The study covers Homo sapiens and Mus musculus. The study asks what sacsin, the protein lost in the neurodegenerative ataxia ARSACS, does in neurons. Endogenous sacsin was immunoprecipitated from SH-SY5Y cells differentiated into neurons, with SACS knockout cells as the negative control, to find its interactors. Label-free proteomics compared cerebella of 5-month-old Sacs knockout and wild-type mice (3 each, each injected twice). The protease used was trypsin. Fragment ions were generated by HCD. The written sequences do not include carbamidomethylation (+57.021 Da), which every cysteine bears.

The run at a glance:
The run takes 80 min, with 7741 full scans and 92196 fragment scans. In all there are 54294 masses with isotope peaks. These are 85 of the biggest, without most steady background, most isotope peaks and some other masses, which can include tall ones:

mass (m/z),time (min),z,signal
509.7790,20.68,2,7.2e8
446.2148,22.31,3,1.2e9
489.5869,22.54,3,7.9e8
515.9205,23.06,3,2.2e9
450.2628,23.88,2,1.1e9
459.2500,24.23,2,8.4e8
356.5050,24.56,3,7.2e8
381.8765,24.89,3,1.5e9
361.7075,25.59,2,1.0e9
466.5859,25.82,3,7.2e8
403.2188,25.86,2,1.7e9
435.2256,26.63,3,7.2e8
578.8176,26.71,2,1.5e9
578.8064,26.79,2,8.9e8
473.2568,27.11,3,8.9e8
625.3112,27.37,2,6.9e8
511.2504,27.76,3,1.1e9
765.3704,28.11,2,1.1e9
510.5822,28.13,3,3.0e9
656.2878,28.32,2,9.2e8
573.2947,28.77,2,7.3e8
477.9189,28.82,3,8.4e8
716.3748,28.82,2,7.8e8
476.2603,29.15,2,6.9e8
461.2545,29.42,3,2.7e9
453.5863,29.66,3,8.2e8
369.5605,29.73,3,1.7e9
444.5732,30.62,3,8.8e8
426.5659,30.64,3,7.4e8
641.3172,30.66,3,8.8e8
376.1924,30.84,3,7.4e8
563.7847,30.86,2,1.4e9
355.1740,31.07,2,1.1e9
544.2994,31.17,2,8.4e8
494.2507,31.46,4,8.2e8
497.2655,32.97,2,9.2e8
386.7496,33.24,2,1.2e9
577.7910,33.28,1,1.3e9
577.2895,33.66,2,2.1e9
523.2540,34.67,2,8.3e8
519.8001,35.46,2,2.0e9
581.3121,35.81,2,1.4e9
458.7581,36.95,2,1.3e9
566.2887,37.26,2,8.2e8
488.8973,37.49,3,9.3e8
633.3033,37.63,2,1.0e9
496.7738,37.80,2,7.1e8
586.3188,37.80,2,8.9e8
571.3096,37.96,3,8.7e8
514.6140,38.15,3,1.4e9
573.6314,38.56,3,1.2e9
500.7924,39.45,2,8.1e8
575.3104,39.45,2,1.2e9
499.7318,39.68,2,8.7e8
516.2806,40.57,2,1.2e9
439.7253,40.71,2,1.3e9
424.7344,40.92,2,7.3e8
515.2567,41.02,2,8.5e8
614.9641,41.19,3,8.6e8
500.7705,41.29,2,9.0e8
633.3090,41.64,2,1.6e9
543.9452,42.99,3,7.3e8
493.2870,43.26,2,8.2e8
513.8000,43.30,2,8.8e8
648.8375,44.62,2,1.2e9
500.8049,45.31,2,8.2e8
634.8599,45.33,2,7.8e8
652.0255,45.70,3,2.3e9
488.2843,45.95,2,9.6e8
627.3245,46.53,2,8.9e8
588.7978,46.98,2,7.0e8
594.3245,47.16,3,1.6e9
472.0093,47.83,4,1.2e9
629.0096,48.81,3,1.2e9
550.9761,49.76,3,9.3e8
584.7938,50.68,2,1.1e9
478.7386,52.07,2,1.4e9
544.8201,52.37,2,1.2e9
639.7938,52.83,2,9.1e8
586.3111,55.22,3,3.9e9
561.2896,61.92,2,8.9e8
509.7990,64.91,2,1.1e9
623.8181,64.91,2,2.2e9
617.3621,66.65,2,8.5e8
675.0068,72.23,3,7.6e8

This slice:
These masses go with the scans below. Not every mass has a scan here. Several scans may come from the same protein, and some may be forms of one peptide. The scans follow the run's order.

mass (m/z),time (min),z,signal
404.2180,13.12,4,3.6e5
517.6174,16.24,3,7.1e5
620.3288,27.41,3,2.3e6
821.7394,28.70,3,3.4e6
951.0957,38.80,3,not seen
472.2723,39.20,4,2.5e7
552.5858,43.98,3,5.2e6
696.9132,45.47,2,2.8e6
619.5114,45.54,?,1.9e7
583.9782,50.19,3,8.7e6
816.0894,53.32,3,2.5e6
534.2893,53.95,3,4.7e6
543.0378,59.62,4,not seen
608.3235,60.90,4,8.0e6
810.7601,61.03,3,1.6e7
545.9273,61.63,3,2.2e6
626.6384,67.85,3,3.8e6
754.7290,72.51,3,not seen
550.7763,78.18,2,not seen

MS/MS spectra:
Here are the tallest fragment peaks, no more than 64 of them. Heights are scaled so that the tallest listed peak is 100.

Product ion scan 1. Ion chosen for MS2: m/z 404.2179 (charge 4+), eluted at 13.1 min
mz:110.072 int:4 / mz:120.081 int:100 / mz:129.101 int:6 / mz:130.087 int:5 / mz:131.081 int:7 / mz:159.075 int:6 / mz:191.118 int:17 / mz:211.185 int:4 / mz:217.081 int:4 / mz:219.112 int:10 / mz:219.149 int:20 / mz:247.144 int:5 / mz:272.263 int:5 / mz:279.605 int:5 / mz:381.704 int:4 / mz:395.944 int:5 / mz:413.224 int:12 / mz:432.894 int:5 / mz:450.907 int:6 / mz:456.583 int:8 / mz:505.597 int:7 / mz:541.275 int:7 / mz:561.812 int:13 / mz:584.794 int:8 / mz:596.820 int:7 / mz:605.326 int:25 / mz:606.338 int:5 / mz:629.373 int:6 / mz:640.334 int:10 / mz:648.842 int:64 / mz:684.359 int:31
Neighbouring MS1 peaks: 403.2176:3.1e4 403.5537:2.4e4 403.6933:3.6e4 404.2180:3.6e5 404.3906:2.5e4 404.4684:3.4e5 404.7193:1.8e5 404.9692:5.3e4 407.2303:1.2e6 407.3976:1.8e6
Top candidate: VFASSAERHAASRPK
Estimated probability: 0.90
Alternatives: none
Assignments: 110.072 -> imm(H), 120.081 -> imm(F), 129.101 -> y1-H2O+, 130.087 -> y1-NH3+, 131.081 -> int AS-CO, 159.075 -> int AS, 191.118 -> int FA-CO, 219.112 -> int FA, 219.149 -> a2+, 247.144 -> b2+, 432.894 -> y12+++, 456.583 -> y13+++, 505.597 -> y14+++, 561.812 -> y10++, 596.820 -> y11-NH3++, 605.326 -> y11++, 629.373 -> y6+, 640.334 -> y12-NH3++, 648.842 -> y12++, 684.359 -> y13++

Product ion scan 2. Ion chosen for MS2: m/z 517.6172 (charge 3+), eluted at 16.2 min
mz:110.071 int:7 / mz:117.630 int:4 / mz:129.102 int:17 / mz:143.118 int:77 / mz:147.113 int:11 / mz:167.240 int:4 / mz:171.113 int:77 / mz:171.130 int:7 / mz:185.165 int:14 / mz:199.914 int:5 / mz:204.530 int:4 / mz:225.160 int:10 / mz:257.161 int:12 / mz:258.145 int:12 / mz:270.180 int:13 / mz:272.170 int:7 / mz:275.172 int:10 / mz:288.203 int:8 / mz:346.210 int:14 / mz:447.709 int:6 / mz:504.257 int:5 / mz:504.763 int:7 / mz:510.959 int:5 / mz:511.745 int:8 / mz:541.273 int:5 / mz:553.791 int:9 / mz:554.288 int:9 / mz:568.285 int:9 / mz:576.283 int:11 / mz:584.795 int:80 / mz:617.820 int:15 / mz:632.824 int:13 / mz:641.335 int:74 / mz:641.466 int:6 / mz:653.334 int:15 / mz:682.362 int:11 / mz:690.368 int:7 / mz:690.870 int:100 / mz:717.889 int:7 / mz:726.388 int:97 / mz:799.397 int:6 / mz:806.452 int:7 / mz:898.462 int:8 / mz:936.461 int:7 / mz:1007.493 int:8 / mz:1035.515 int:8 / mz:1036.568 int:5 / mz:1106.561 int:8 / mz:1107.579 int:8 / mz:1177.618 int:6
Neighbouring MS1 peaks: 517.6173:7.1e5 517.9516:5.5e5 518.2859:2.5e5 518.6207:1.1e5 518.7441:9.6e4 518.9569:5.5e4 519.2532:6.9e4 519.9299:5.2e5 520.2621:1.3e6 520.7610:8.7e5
Top candidate: VAVLSQNRAEHAQK
Estimated probability: 0.99
Alternatives: none
Assignments: 110.071 -> imm(H), 129.102 -> y1-H2O+, 143.118 -> a2+, 147.113 -> y1+, 171.113 -> b2+, 257.161 -> y2-H2O+, 258.145 -> y2-NH3+, 270.180 -> b3+, 275.172 -> y2+, 346.210 -> y3+, 541.273 -> y9++, 576.283 -> y10-NH3++, 584.795 -> y10++, 632.824 -> y11-NH3++, 641.335 -> y11++, 682.362 -> y12-NH3++, 690.870 -> y12++, 726.388 -> y13++, 936.461 -> y8-NH3+

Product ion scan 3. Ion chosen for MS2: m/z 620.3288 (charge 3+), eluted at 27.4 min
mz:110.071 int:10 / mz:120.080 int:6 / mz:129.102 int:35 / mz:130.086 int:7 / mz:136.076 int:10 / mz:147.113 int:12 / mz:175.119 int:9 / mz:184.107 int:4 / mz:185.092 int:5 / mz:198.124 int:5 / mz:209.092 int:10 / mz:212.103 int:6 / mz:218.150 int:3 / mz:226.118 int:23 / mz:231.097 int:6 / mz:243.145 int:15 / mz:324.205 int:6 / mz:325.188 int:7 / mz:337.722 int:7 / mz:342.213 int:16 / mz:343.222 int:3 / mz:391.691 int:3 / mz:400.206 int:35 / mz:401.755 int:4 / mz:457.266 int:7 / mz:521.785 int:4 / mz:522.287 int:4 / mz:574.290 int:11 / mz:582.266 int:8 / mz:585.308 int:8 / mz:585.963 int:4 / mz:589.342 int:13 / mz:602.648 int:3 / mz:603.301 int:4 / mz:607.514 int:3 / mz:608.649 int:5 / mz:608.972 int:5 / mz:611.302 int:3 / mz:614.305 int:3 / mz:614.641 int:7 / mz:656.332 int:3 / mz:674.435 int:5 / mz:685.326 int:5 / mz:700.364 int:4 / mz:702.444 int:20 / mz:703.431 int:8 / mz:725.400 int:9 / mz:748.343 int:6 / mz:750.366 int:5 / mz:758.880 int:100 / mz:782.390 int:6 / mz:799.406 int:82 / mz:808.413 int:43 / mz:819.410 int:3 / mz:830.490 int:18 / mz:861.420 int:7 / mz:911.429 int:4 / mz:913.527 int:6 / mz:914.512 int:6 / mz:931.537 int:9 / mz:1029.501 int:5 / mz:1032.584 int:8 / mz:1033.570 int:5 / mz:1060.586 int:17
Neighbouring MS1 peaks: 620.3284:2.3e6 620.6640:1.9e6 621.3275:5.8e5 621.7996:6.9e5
Top candidate: YVRGLLQTEPQNNQAK
Estimated probability: 0.99
Alternatives: none
Assignments: 129.102 -> y1-H2O+, 130.086 -> y1-NH3+, 136.076 -> imm(Y), 147.113 -> y1+, 218.150 -> y2+, 391.691 -> y7-NH3++, 400.206 -> y7++, 457.266 -> b8-H2O++, 521.785 -> b9-H2O++, 522.287 -> b9-NH3++, 574.290 -> y5+, 582.266 -> int PQNNQ, 589.342 -> b5+, 685.326 -> y6-NH3+, 700.364 -> b12++, 782.390 -> y7-NH3+, 799.406 -> y7+, 830.490 -> b7+, 911.429 -> y8-NH3+, 913.527 -> b8-H2O+, 914.512 -> b8-NH3+, 931.537 -> b8+, 1029.501 -> y9+, 1032.584 -> a9+, 1060.586 -> b9+

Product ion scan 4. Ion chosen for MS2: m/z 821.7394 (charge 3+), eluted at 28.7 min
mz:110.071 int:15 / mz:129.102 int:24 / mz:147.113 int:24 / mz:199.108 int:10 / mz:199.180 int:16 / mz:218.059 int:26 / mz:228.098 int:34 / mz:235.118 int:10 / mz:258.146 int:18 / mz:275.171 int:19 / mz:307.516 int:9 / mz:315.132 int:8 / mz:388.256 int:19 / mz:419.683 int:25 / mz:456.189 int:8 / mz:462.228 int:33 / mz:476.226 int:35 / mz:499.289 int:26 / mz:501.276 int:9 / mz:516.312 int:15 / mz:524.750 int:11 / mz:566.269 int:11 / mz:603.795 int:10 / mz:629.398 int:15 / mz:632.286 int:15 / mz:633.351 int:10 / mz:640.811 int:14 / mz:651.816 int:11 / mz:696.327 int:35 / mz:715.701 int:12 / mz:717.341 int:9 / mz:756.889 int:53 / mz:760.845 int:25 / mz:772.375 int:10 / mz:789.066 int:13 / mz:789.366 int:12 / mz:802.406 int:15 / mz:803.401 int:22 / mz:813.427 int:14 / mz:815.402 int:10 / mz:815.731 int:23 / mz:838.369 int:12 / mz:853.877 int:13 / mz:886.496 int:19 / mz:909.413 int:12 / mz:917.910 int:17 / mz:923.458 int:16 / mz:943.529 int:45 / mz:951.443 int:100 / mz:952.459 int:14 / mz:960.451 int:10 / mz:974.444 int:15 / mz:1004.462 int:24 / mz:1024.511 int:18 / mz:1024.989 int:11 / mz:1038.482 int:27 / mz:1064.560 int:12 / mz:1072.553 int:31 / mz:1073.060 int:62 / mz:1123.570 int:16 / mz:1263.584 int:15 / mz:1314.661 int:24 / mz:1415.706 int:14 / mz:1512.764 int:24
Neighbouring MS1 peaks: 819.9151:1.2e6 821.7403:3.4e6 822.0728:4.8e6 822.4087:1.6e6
Top candidate: GCTPHRELPTGGQEGEQLQLQK
Estimated probability: 0.99
Alternatives: none
Assignments: 110.071 -> imm(H), 129.102 -> y1-H2O+, 147.113 -> y1+, 199.108 -> int TP, 218.059 -> b2+, 235.118 -> int PH, 258.146 -> y2-NH3+, 275.171 -> y2+, 315.132 -> int GQE, 388.256 -> y3+, 419.683 -> b7++, 476.226 -> b8++, 499.289 -> y4-NH3+, 516.312 -> y4+, 524.750 -> b9++, 566.269 -> b10-H2O++, 603.795 -> b11++, 629.398 -> y5+, 696.327 -> b13++, 715.701 -> y19+++, 756.889 -> y14++, 760.845 -> b14++, 789.366 -> b15++, 813.427 -> y15++, 815.731 -> parent-H2O+++, 838.369 -> b7+, 853.877 -> b16++, 886.496 -> y7+, 917.910 -> b17++, 943.529 -> y8+, 951.443 -> b8+, 974.444 -> b18++, 1024.511 -> y18++, 1038.482 -> b19++, 1064.560 -> y19-NH3++, 1072.553 -> y9+, 1073.060 -> y19++, 1123.570 -> y20++, 1263.584 -> b12+, 1314.661 -> y12+, 1415.706 -> y13+, 1512.764 -> y14+

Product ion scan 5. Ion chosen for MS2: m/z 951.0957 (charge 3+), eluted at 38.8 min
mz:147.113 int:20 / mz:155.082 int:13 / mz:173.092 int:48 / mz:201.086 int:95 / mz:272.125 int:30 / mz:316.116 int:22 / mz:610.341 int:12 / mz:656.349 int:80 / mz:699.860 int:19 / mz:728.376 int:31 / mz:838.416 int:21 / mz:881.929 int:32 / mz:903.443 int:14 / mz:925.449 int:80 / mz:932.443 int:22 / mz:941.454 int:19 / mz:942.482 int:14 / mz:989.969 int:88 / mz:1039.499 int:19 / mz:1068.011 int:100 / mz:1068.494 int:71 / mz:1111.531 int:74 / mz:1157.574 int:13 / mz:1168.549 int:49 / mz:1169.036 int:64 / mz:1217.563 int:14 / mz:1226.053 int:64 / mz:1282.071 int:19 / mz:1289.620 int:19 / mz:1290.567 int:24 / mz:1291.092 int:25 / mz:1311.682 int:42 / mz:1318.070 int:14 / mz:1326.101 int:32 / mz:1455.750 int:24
Top candidate: AEAEN(deam)NSGVESSGYGSPGPTWDRGANLK
Estimated probability: 0.55
Alternatives: AEAENN(deam)SGVESSGYGSPGPTWDRGANLK, probability 0.45
The site of the modification is ambiguous.
Assignments, taking the likeliest candidate: 147.113 -> y1+, 155.082 -> int PG, 173.092 -> a2+, 201.086 -> b2+, 272.125 -> b3+, 316.116 -> int AEN(deam), 656.349 -> y12++, 699.860 -> y13++, 728.376 -> y14++, 838.416 -> y16++, 881.929 -> y17++, 925.449 -> y18++, 942.482 -> y8-NH3+, 989.969 -> y19++, 1039.499 -> y20++, 1068.011 -> y21++, 1111.531 -> y22++, 1168.549 -> y23++, 1217.563 -> y24-NH3++, 1226.053 -> y24++, 1282.071 -> y25-NH3++, 1290.567 -> y25++, 1311.682 -> y12+, 1326.101 -> y26++, 1455.750 -> y14+

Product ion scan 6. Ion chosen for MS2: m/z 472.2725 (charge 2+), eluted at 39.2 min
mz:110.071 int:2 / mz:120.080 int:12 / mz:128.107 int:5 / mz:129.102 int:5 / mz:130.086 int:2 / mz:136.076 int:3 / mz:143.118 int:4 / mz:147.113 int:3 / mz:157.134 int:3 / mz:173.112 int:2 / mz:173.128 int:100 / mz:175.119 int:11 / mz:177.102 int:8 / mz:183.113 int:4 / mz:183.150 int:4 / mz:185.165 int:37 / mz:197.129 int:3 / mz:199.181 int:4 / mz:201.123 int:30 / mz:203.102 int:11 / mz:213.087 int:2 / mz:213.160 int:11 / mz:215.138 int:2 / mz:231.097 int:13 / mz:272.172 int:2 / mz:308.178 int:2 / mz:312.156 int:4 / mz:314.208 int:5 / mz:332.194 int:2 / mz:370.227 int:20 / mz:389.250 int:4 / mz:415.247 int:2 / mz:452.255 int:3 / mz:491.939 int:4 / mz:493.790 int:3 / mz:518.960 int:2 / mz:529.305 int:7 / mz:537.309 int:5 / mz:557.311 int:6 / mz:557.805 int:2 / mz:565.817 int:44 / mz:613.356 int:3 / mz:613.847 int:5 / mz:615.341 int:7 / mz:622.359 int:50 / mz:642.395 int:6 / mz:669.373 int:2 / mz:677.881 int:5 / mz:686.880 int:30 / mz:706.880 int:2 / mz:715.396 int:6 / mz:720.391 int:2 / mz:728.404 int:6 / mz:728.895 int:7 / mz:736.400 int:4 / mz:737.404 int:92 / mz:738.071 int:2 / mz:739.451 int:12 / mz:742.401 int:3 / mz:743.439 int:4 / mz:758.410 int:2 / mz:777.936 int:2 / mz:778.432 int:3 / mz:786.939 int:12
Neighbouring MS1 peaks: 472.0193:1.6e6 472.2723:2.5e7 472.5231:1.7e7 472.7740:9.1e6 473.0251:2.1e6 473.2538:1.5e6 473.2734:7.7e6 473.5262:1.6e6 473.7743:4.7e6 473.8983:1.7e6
Top candidate: unassigned

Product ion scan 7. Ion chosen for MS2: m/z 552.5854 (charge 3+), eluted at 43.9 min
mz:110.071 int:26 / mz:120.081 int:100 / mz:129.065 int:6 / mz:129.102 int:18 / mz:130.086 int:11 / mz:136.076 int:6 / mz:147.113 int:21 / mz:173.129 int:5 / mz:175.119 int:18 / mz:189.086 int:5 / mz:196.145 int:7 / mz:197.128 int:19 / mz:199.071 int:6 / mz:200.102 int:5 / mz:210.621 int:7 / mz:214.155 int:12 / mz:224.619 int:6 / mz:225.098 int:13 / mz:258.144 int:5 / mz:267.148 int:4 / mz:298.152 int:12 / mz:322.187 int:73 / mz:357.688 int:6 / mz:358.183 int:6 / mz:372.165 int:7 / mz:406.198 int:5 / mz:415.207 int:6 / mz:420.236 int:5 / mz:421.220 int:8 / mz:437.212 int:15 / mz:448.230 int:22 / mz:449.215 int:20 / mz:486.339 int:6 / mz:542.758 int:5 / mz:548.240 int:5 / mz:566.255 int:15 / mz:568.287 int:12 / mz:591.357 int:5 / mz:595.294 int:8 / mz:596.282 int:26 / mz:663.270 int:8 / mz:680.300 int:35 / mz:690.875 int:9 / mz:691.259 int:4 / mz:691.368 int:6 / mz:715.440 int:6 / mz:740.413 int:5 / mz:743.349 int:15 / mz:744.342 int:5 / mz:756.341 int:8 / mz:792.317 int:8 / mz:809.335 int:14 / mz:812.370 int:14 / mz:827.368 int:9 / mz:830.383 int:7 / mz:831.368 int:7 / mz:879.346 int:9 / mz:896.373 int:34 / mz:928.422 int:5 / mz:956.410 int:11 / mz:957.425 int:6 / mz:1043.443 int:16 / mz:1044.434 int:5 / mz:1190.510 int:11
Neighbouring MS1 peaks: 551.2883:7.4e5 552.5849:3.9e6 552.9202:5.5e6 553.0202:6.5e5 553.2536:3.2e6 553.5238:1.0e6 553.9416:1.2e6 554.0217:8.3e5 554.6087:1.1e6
Top candidate: QISHFFSENEDFR
Estimated probability: 0.99
Alternatives: none
Assignments: 110.071 -> imm(H), 120.081 -> imm(F), 175.119 -> y1+, 214.155 -> a2+, 224.619 -> b4-H2O++, 225.098 -> int SH, 298.152 -> b5-H2O++, 322.187 -> y2+, 372.165 -> int SHF, 415.207 -> b7-H2O++, 437.212 -> y3+, 448.230 -> b4-H2O+, 449.215 -> b4-NH3+, 548.240 -> y4-H2O+, 566.255 -> y4+, 595.294 -> b5-H2O+, 596.282 -> b5-NH3+, 663.270 -> y5-NH3+, 680.300 -> y5+, 743.349 -> b6-NH3+, 792.317 -> y6-NH3+, 809.335 -> y6+, 830.383 -> b7-NH3+, 879.346 -> y7-NH3+, 896.373 -> y7+, 1043.443 -> y8+, 1190.510 -> y9+

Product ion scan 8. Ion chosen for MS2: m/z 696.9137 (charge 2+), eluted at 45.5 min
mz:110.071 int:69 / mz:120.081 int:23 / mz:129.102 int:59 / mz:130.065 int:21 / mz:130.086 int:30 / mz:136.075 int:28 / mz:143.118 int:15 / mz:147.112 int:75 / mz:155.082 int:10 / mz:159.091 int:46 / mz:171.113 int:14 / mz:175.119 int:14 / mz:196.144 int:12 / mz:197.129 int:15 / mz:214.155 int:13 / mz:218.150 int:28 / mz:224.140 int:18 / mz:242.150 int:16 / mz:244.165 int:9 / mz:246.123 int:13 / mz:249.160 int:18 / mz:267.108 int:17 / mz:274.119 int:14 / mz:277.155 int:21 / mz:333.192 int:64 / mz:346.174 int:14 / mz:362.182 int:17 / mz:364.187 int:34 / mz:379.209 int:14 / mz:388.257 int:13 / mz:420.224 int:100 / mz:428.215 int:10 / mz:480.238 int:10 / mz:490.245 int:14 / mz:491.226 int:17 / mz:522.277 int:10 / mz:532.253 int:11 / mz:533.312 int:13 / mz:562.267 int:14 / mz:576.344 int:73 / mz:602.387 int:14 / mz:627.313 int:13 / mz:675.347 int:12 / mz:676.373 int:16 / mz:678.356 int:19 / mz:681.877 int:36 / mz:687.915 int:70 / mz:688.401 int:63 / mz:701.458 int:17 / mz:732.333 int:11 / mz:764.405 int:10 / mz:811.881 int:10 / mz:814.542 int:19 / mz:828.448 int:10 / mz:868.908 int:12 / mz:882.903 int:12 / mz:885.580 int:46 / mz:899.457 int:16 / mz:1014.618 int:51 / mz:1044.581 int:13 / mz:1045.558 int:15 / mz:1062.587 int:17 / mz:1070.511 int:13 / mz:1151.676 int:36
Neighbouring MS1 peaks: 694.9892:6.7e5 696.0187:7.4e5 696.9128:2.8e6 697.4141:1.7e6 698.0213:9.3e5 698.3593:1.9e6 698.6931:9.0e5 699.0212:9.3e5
Top candidate: QLHEAIVTLGLAK
Estimated probability: 0.99
Alternatives: none
Assignments: 110.071 -> imm(H), 129.102 -> y1-H2O+, 130.086 -> y1-NH3+, 143.118 -> int LG-CO, 147.112 -> y1+, 171.113 -> int LG, 214.155 -> a2+, 218.150 -> y2+, 224.140 -> b2-H2O+, 242.150 -> b2+, 267.108 -> int HE, 362.182 -> b3-NH3+, 379.209 -> b3+, 388.257 -> y4+, 490.245 -> b4-H2O+, 491.226 -> b4-NH3+, 562.267 -> b5-NH3+, 576.344 -> y11++, 602.387 -> y6+, 675.347 -> b6-NH3+, 687.915 -> parent-H2O++, 688.401 -> parent-NH3++, 701.458 -> y7+, 814.542 -> y8+, 885.580 -> y9+, 1014.618 -> y10+, 1044.581 -> b10-H2O+, 1045.558 -> b10-NH3+, 1062.587 -> b10+, 1151.676 -> y11+

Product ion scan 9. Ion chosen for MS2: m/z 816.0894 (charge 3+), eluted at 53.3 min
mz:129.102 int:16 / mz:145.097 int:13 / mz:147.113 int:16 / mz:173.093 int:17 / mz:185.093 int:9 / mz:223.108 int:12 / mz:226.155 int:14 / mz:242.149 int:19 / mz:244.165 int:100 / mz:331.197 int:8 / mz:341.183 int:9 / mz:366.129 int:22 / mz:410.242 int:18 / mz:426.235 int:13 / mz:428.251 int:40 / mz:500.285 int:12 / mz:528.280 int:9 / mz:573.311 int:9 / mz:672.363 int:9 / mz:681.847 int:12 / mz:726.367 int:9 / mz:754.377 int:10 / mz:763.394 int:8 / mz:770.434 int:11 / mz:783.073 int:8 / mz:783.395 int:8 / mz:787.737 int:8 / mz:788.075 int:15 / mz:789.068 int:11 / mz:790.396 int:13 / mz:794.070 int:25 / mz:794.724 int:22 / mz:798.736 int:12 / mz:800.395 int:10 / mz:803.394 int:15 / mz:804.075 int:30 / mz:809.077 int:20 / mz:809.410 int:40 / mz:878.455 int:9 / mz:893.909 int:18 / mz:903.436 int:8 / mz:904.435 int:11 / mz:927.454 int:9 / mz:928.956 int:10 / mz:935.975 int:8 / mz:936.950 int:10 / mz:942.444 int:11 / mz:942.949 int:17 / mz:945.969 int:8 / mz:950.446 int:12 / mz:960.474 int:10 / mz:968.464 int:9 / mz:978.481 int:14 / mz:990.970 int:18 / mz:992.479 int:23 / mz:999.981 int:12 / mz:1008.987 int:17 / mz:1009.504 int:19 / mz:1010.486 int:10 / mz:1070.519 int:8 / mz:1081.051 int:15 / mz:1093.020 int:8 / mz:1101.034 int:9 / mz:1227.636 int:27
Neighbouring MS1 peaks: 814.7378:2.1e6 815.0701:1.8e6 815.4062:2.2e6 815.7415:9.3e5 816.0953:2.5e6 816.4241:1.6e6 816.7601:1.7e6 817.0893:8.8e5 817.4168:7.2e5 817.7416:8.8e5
Top candidate: TAIGSFNGALSTVPVHEM(ox)GTTVIK
Estimated probability: 0.25
Alternatives: TAIGSFNGALSTVPVH(ox)EMGTTVIK, probability 0.10; TAIGSFNGALSTVP(ox)VHEMGTTVIK, probability 0.05
The site of the modification is ambiguous.
Assignments, taking the likeliest candidate: 129.102 -> y1-H2O+, 145.097 -> a2+, 147.113 -> y1+, 173.093 -> b2+, 878.455 -> y17++, 1081.051 -> y21++, 1227.636 -> y11+

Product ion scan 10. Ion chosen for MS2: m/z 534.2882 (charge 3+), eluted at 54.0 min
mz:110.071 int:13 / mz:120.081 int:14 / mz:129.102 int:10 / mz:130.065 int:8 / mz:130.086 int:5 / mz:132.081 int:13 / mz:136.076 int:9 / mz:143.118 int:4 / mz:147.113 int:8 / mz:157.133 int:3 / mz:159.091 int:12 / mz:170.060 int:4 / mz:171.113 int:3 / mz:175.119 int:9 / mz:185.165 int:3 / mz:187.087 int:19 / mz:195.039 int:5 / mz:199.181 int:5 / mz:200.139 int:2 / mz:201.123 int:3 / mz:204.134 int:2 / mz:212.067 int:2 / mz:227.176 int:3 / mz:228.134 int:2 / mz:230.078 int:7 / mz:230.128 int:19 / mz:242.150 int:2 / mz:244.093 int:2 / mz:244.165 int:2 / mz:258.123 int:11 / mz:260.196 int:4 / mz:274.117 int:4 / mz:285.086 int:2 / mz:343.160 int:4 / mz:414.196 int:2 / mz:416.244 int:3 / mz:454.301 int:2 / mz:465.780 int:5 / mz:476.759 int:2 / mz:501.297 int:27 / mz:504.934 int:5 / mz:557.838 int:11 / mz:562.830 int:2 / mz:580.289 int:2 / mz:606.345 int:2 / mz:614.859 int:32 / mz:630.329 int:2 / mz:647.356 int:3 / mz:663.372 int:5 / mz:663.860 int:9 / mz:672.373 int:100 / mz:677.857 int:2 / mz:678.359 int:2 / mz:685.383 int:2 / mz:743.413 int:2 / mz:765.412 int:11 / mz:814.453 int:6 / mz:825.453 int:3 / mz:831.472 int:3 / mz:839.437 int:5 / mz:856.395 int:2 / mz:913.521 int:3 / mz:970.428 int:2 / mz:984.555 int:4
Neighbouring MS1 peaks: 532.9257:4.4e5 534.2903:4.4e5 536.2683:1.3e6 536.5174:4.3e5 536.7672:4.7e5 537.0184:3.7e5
Top candidate: AWDNIAVALTTNRR
Estimated probability: 0.99
Alternatives: none
Assignments: 143.118 -> int AV-CO, 159.091 -> imm(W), 171.113 -> int AV, 175.119 -> y1+, 200.139 -> int NI-CO, 228.134 -> int NI, 230.078 -> int DN, 230.128 -> a2+, 242.150 -> int AVA, 258.123 -> b2+, 343.160 -> int DNI, 414.196 -> int DNIA, 416.244 -> y7++, 465.780 -> y8++, 501.297 -> y9++, 557.838 -> y10++, 606.345 -> y11-NH3++, 614.859 -> y11++, 630.329 -> y5-NH3+, 647.356 -> y5+, 663.372 -> y12-H2O++, 663.860 -> y12-NH3++, 672.373 -> y12++, 743.413 -> y6-NH3+, 765.412 -> y13++, 814.453 -> y7-NH3+, 831.472 -> y7+, 913.521 -> y8-NH3+, 984.555 -> y9-NH3+

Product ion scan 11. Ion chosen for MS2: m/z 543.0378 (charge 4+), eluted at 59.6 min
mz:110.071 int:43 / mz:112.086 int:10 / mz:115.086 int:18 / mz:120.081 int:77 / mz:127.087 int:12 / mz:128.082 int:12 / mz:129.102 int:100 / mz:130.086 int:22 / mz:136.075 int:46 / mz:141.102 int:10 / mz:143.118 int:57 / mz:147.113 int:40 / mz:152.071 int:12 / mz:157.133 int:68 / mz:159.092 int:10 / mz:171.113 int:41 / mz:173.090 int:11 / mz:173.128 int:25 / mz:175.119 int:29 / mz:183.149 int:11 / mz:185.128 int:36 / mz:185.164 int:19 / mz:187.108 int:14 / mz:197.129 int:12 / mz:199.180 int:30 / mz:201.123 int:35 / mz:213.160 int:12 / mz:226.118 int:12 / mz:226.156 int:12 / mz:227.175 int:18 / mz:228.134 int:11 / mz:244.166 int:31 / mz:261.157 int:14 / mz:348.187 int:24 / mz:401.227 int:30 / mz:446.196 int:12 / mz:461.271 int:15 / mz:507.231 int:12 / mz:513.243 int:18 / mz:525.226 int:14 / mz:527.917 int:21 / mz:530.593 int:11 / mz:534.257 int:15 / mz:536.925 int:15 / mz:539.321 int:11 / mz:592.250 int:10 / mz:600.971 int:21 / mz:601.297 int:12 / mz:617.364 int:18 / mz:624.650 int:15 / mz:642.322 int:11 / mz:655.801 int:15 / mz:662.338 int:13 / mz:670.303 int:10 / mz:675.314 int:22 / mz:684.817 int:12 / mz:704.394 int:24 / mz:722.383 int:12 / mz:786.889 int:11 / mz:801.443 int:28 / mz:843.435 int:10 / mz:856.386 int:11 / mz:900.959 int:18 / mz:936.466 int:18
Top candidate: ALLADIEAHYRDPSLPYPK
Estimated probability: 0.99
Alternatives: none
Assignments: 110.071 -> imm(H), 112.086 -> imm(R-NH3), 129.102 -> y1-H2O+, 130.086 -> y1-NH3+, 136.075 -> imm(Y), 147.113 -> y1+, 157.133 -> a2+, 185.128 -> b2+, 226.156 -> y2-H2O+, 244.166 -> y2+, 401.227 -> y7++, 600.971 -> y15+++, 617.364 -> y5+, 624.650 -> y16+++, 662.338 -> y17+++, 704.394 -> y6+, 722.383 -> y12++, 786.889 -> y13++, 801.443 -> y7+, 843.435 -> y14++, 900.959 -> y15++, 936.466 -> y16++

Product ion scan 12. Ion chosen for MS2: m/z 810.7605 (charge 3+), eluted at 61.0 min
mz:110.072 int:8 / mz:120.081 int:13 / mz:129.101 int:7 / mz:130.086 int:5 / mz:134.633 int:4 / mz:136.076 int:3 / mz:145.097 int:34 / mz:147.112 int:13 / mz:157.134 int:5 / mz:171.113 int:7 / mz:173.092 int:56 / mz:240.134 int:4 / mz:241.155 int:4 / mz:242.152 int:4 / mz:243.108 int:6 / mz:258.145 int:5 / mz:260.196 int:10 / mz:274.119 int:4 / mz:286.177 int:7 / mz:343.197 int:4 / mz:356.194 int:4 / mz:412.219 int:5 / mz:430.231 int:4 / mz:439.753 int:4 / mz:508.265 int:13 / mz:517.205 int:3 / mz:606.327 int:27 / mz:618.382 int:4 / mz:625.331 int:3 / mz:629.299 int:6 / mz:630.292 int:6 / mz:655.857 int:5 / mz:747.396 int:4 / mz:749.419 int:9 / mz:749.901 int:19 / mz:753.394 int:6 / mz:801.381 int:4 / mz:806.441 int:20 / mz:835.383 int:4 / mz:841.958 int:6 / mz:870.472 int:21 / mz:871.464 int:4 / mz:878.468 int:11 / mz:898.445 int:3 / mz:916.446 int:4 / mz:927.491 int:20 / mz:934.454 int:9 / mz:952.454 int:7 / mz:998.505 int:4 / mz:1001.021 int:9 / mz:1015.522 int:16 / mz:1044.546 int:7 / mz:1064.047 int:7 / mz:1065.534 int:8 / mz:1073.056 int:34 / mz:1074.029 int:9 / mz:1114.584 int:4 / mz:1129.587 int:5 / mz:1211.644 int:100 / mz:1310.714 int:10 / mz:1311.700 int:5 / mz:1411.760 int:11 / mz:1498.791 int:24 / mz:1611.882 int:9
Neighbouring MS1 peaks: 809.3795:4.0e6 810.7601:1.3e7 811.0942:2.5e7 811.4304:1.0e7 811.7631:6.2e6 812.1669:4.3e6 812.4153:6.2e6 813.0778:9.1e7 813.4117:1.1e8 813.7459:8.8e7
Top candidate: TAIGSFNGALSTVPVHEMGTTVIK
Estimated probability: 0.99
Alternatives: none
Assignments: 110.072 -> imm(H), 120.081 -> imm(F), 129.101 -> y1-H2O+, 130.086 -> y1-NH3+, 145.097 -> a2+, 147.112 -> y1+, 171.113 -> int IG, 173.092 -> b2+, 240.134 -> int IGS-H2O, 242.152 -> int AIG, 243.108 -> int NGA, 258.145 -> int IGS, 260.196 -> y2+, 286.177 -> b3+, 343.197 -> b4+, 356.194 -> int NGAL, 412.219 -> b5-H2O+, 430.231 -> b5+, 508.265 -> y9++, 606.327 -> y11++, 618.382 -> y6+, 655.857 -> y12++, 749.419 -> y7+, 749.901 -> y14++, 753.394 -> y22+++, 801.381 -> b9-H2O+, 806.441 -> y15++, 841.958 -> y16++, 870.472 -> y17++, 878.468 -> y8+, 898.445 -> b18-NH3++, 927.491 -> y18++, 998.505 -> y9-NH3+, 1001.021 -> y19++, 1015.522 -> y9+, 1044.546 -> y20++, 1064.047 -> y21-H2O++, 1073.056 -> y21++, 1114.584 -> y10+, 1129.587 -> y22++, 1211.644 -> y11+, 1310.714 -> y12+, 1411.760 -> y13+, 1498.791 -> y14+, 1611.882 -> y15+

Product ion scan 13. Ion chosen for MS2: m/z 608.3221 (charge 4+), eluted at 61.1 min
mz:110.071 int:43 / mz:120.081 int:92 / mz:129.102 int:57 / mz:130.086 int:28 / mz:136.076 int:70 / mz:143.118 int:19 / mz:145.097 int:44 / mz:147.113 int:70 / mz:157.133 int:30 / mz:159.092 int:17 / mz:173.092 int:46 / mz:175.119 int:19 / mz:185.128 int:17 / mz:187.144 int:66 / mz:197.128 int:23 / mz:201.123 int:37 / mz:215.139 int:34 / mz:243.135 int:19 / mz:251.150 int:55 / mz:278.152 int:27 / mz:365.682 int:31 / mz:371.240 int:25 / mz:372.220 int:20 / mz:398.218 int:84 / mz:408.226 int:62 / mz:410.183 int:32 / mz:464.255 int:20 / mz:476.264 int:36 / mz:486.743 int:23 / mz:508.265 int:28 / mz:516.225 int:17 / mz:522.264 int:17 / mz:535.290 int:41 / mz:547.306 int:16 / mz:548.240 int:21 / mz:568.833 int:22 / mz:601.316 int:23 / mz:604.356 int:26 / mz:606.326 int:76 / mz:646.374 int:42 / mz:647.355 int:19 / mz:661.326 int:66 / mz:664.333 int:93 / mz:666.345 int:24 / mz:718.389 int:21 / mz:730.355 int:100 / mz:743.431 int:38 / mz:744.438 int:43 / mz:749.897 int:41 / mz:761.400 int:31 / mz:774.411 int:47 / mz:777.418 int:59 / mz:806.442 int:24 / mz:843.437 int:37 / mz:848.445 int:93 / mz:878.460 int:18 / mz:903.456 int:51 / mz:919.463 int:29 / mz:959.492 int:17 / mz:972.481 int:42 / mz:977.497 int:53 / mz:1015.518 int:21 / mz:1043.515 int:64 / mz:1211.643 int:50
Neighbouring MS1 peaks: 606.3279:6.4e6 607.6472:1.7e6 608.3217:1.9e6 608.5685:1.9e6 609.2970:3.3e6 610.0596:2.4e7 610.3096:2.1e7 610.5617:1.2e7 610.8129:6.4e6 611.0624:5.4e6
Same neutral mass as scan 12, at another charge and at about the same time. Shared peaks include scan 12's y1+, y8+, y9+, y9++, y11+, y11++, y14++ and y15++.
Top candidate: TAIGSFNGALSTVPVHEMGTTVIK
Estimated probability: 0.90
Alternatives: none
Assignments: 110.071 -> imm(H), 120.081 -> imm(F), 129.102 -> y1-H2O+, 130.086 -> y1-NH3+, 145.097 -> a2+, 147.113 -> y1+, 173.092 -> b2+, 508.265 -> y9++, 606.326 -> y11++, 730.355 -> b8-H2O+, 749.897 -> y14++, 806.442 -> y15++, 878.460 -> y8+, 1015.518 -> y9+, 1211.643 -> y11+
Probable second peptide in the scan: TIRPM(ox)DIEAIEASVMK [z=3] - 215.139 -> b2+, 278.152 -> y2+, 371.240 -> b3+, 464.255 -> y4+, 535.290 -> y5+, 664.333 -> y6+, 777.418 -> y7+, 843.437 -> b7+, 972.481 -> b8+, 977.497 -> y9+, 1043.515 -> b9+

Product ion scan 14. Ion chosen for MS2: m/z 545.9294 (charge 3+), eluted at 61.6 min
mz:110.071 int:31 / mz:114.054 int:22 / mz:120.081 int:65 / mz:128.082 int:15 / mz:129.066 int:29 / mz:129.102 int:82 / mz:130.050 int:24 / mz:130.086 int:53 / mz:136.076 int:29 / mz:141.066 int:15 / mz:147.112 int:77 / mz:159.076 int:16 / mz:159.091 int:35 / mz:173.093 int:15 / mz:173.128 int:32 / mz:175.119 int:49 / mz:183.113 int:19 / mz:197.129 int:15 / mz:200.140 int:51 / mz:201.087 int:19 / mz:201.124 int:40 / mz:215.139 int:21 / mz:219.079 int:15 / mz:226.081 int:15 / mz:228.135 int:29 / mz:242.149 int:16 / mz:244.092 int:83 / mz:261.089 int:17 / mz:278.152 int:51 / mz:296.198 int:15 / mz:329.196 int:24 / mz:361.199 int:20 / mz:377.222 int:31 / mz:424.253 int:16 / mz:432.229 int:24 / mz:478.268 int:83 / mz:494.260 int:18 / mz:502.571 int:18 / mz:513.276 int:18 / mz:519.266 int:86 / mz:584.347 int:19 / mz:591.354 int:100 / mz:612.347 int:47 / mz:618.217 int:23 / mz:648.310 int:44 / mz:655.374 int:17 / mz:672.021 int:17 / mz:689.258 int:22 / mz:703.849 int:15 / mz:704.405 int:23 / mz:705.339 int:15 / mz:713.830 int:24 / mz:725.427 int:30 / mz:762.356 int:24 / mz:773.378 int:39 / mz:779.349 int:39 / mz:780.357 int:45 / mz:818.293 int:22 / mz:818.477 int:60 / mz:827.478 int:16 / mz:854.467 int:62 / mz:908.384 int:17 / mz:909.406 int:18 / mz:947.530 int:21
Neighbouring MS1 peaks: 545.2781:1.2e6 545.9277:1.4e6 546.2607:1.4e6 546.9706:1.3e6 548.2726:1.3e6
Top candidate: AGDMENAENILTVMK
Estimated probability: 0.99
Alternatives: none
Assignments: 129.066 -> b2+, 129.102 -> y1-H2O+, 130.086 -> y1-NH3+, 147.112 -> y1+, 226.081 -> b3-H2O+, 244.092 -> b3+, 278.152 -> y2+, 377.222 -> y3+, 478.268 -> y4+, 591.354 -> y5+, 618.217 -> b6+, 689.258 -> b7+, 818.293 -> b8+, 818.477 -> y7+, 947.530 -> y8+
Probable second peptide in the scan: NLREVLEMESAWR [z=3] - 175.119 -> y1+, 228.135 -> b2+, 361.199 -> y2+, 513.276 -> b4+, 519.266 -> y4+, 612.347 -> b5+, 648.310 -> y5+, 725.427 -> b6+, 779.349 -> y6+, 854.467 -> b7+

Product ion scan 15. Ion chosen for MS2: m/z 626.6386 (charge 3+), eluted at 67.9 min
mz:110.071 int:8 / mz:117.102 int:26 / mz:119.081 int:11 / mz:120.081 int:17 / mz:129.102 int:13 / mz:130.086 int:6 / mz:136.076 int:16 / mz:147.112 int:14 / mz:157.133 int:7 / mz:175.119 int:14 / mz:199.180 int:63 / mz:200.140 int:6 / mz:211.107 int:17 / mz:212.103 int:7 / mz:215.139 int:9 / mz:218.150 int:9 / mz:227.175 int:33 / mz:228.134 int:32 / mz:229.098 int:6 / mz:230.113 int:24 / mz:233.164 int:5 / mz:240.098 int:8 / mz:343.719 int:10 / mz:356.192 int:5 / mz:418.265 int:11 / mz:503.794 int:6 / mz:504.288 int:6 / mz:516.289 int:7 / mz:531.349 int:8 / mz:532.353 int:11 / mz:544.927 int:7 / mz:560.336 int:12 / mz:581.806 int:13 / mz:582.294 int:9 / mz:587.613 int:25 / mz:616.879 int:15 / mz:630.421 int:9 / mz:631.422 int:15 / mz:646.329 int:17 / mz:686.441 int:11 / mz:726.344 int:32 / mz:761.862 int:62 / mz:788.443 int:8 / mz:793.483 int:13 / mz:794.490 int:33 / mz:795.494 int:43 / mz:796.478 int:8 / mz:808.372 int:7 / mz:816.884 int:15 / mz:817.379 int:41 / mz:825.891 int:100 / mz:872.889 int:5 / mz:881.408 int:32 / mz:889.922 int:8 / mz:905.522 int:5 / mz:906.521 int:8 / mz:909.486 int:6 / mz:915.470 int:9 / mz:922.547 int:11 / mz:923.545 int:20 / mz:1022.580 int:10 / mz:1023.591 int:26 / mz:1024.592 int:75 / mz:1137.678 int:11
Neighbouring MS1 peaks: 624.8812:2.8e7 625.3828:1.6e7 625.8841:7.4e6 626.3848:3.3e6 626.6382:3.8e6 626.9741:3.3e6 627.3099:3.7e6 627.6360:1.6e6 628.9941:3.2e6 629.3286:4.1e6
Top candidate: VQQACEMVMDILRER
Estimated probability: 0.99
Alternatives: none
Assignments: 175.119 -> y1+, 200.140 -> a2+, 211.107 -> b2-NH3+, 228.134 -> b2+, 343.719 -> y5++, 356.192 -> b3+, 516.289 -> y8++, 581.806 -> y9++, 646.329 -> y10++, 726.344 -> y11++, 761.862 -> y12++, 816.884 -> y13-H2O++, 817.379 -> y13-NH3++, 825.891 -> y13++, 881.408 -> y14-NH3++, 889.922 -> y14++, 915.470 -> y7-NH3+

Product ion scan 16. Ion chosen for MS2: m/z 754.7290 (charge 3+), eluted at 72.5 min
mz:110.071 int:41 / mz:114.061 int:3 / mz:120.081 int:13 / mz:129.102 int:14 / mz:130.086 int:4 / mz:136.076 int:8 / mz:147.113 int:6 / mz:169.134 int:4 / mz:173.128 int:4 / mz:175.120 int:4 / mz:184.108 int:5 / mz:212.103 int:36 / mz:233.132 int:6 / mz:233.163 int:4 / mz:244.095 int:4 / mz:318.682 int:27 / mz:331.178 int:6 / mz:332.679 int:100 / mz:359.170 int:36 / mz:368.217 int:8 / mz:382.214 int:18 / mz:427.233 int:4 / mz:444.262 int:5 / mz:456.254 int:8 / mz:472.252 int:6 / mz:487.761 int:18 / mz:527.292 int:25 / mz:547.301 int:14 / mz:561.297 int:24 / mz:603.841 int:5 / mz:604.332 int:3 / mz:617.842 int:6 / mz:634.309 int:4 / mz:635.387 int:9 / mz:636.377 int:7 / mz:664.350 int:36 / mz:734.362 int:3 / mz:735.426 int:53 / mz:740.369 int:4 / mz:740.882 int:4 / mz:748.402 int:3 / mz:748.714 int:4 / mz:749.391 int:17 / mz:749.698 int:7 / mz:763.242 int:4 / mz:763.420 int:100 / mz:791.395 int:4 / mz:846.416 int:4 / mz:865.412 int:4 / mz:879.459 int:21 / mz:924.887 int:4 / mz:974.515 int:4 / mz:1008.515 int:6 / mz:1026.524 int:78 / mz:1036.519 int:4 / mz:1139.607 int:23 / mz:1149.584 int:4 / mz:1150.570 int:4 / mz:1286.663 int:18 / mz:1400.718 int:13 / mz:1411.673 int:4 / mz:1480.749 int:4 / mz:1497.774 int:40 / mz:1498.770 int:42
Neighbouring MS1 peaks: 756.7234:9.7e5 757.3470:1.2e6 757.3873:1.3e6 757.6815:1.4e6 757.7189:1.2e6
Top candidate: RVAEAHVPNFIFDEFRTVL at M+2
Estimated probability: 0.90
Alternatives: none
Assignments: 110.071 -> imm(H), 120.081 -> b2-NH3++, 184.108 -> int PN-CO, 212.103 -> int PN, 332.679 -> b6++, 359.170 -> int PNF, 382.214 -> b7++, 456.254 -> b4+, 472.252 -> int PNFI, 487.761 -> b9++, 527.292 -> b5+, 561.297 -> b10++, 617.842 -> b11++, 635.387 -> y5+, 664.350 -> b6+, 735.426 -> a7+, 740.369 -> b13-NH3++, 740.882 -> y12-NH3++, 749.391 -> y12++, 763.420 -> b7+, 879.459 -> y7+, 974.515 -> b9+, 1008.515 -> y8-H2O+, 1026.524 -> y8+, 1139.607 -> y9+, 1400.718 -> y11+, 1480.749 -> y12-NH3+, 1497.774 -> y12+, 1498.770 -> y12+ M+1

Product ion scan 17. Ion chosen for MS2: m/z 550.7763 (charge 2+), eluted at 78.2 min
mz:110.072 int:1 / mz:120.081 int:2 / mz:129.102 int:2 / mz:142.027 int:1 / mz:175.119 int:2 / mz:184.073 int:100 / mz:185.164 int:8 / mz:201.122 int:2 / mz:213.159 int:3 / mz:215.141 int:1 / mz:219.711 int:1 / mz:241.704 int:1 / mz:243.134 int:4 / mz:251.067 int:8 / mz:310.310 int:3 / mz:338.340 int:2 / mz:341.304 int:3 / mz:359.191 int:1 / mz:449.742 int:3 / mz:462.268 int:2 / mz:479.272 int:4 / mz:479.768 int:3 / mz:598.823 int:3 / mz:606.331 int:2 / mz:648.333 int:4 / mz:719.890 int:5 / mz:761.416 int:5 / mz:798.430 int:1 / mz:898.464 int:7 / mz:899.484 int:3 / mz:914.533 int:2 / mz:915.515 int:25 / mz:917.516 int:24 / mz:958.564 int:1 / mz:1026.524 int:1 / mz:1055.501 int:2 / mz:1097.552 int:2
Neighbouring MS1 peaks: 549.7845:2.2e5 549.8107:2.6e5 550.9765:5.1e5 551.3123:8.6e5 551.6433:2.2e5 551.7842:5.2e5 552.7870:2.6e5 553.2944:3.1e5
Top candidate: unidentified

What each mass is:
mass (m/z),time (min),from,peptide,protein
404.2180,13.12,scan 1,VFASSAERHAASRPK,Snap47
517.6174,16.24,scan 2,VAVLSQNRAEHAQK,Acat2
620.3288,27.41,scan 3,YVRGLLQTEPQNNQAK,Fis1
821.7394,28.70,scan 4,GCTPHRELPTGGQEGEQLQLQK,Snap47
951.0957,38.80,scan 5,AEAEN(deam)NSGVESSGYGSPGPTWDRGANLK (site uncertain),a variant or close relative of Dhx9
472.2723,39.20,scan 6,unknown,-
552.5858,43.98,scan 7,QISHFFSENEDFR,Trim32
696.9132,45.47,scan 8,QLHEAIVTLGLAK,Lrpprc
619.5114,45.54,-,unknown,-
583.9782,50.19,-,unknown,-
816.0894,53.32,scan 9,TAIGSFNGALSTVPVHEM(ox)GTTVIK (only a guess),"Acat2, if the peptide is right"
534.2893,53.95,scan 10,AWDNIAVALTTNRR,Als2
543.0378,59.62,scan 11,ALLADIEAHYRDPSLPYPK,Washc5
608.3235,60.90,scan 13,TAIGSFNGALSTVPVHEMGTTVIK,Acat2
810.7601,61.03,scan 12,TAIGSFNGALSTVPVHEMGTTVIK,Acat2
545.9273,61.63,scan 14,AGDMENAENILTVMK,Lrpprc
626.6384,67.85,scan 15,VQQACEMVMDILRER,Khsrp
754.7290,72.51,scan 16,RVAEAHVPNFIFDEFRTVL at M+2,Washc5
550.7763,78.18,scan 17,unknown,-

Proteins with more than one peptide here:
- Scans 1 and 4: 2 peptides of Synaptosomal-associated protein 47 (Snap47, Q8R570). These scans cover residues 314-350 of its 413 residues.
- Scans 2, 12 and 13: 2 peptides of Acetyl-CoA acetyltransferase, cytosolic (Acat2, Q8CAY6). These scans cover residues 16-39 and 181-194 of its 397 residues. Scan 9 may belong here too.
- Scans 8 and 14: 2 peptides of Leucine-rich PPR motif-containing protein, mitochondrial (Lrpprc, Q6PB66). These scans cover residues 244-258 and 806-818 of its 1392 residues.
- Scans 11 and 16: 2 peptides of WASH complex subunit 5 (Washc5, Q8C2E7). These scans cover residues 986-1004 and 1141-1159 of its 1159 residues.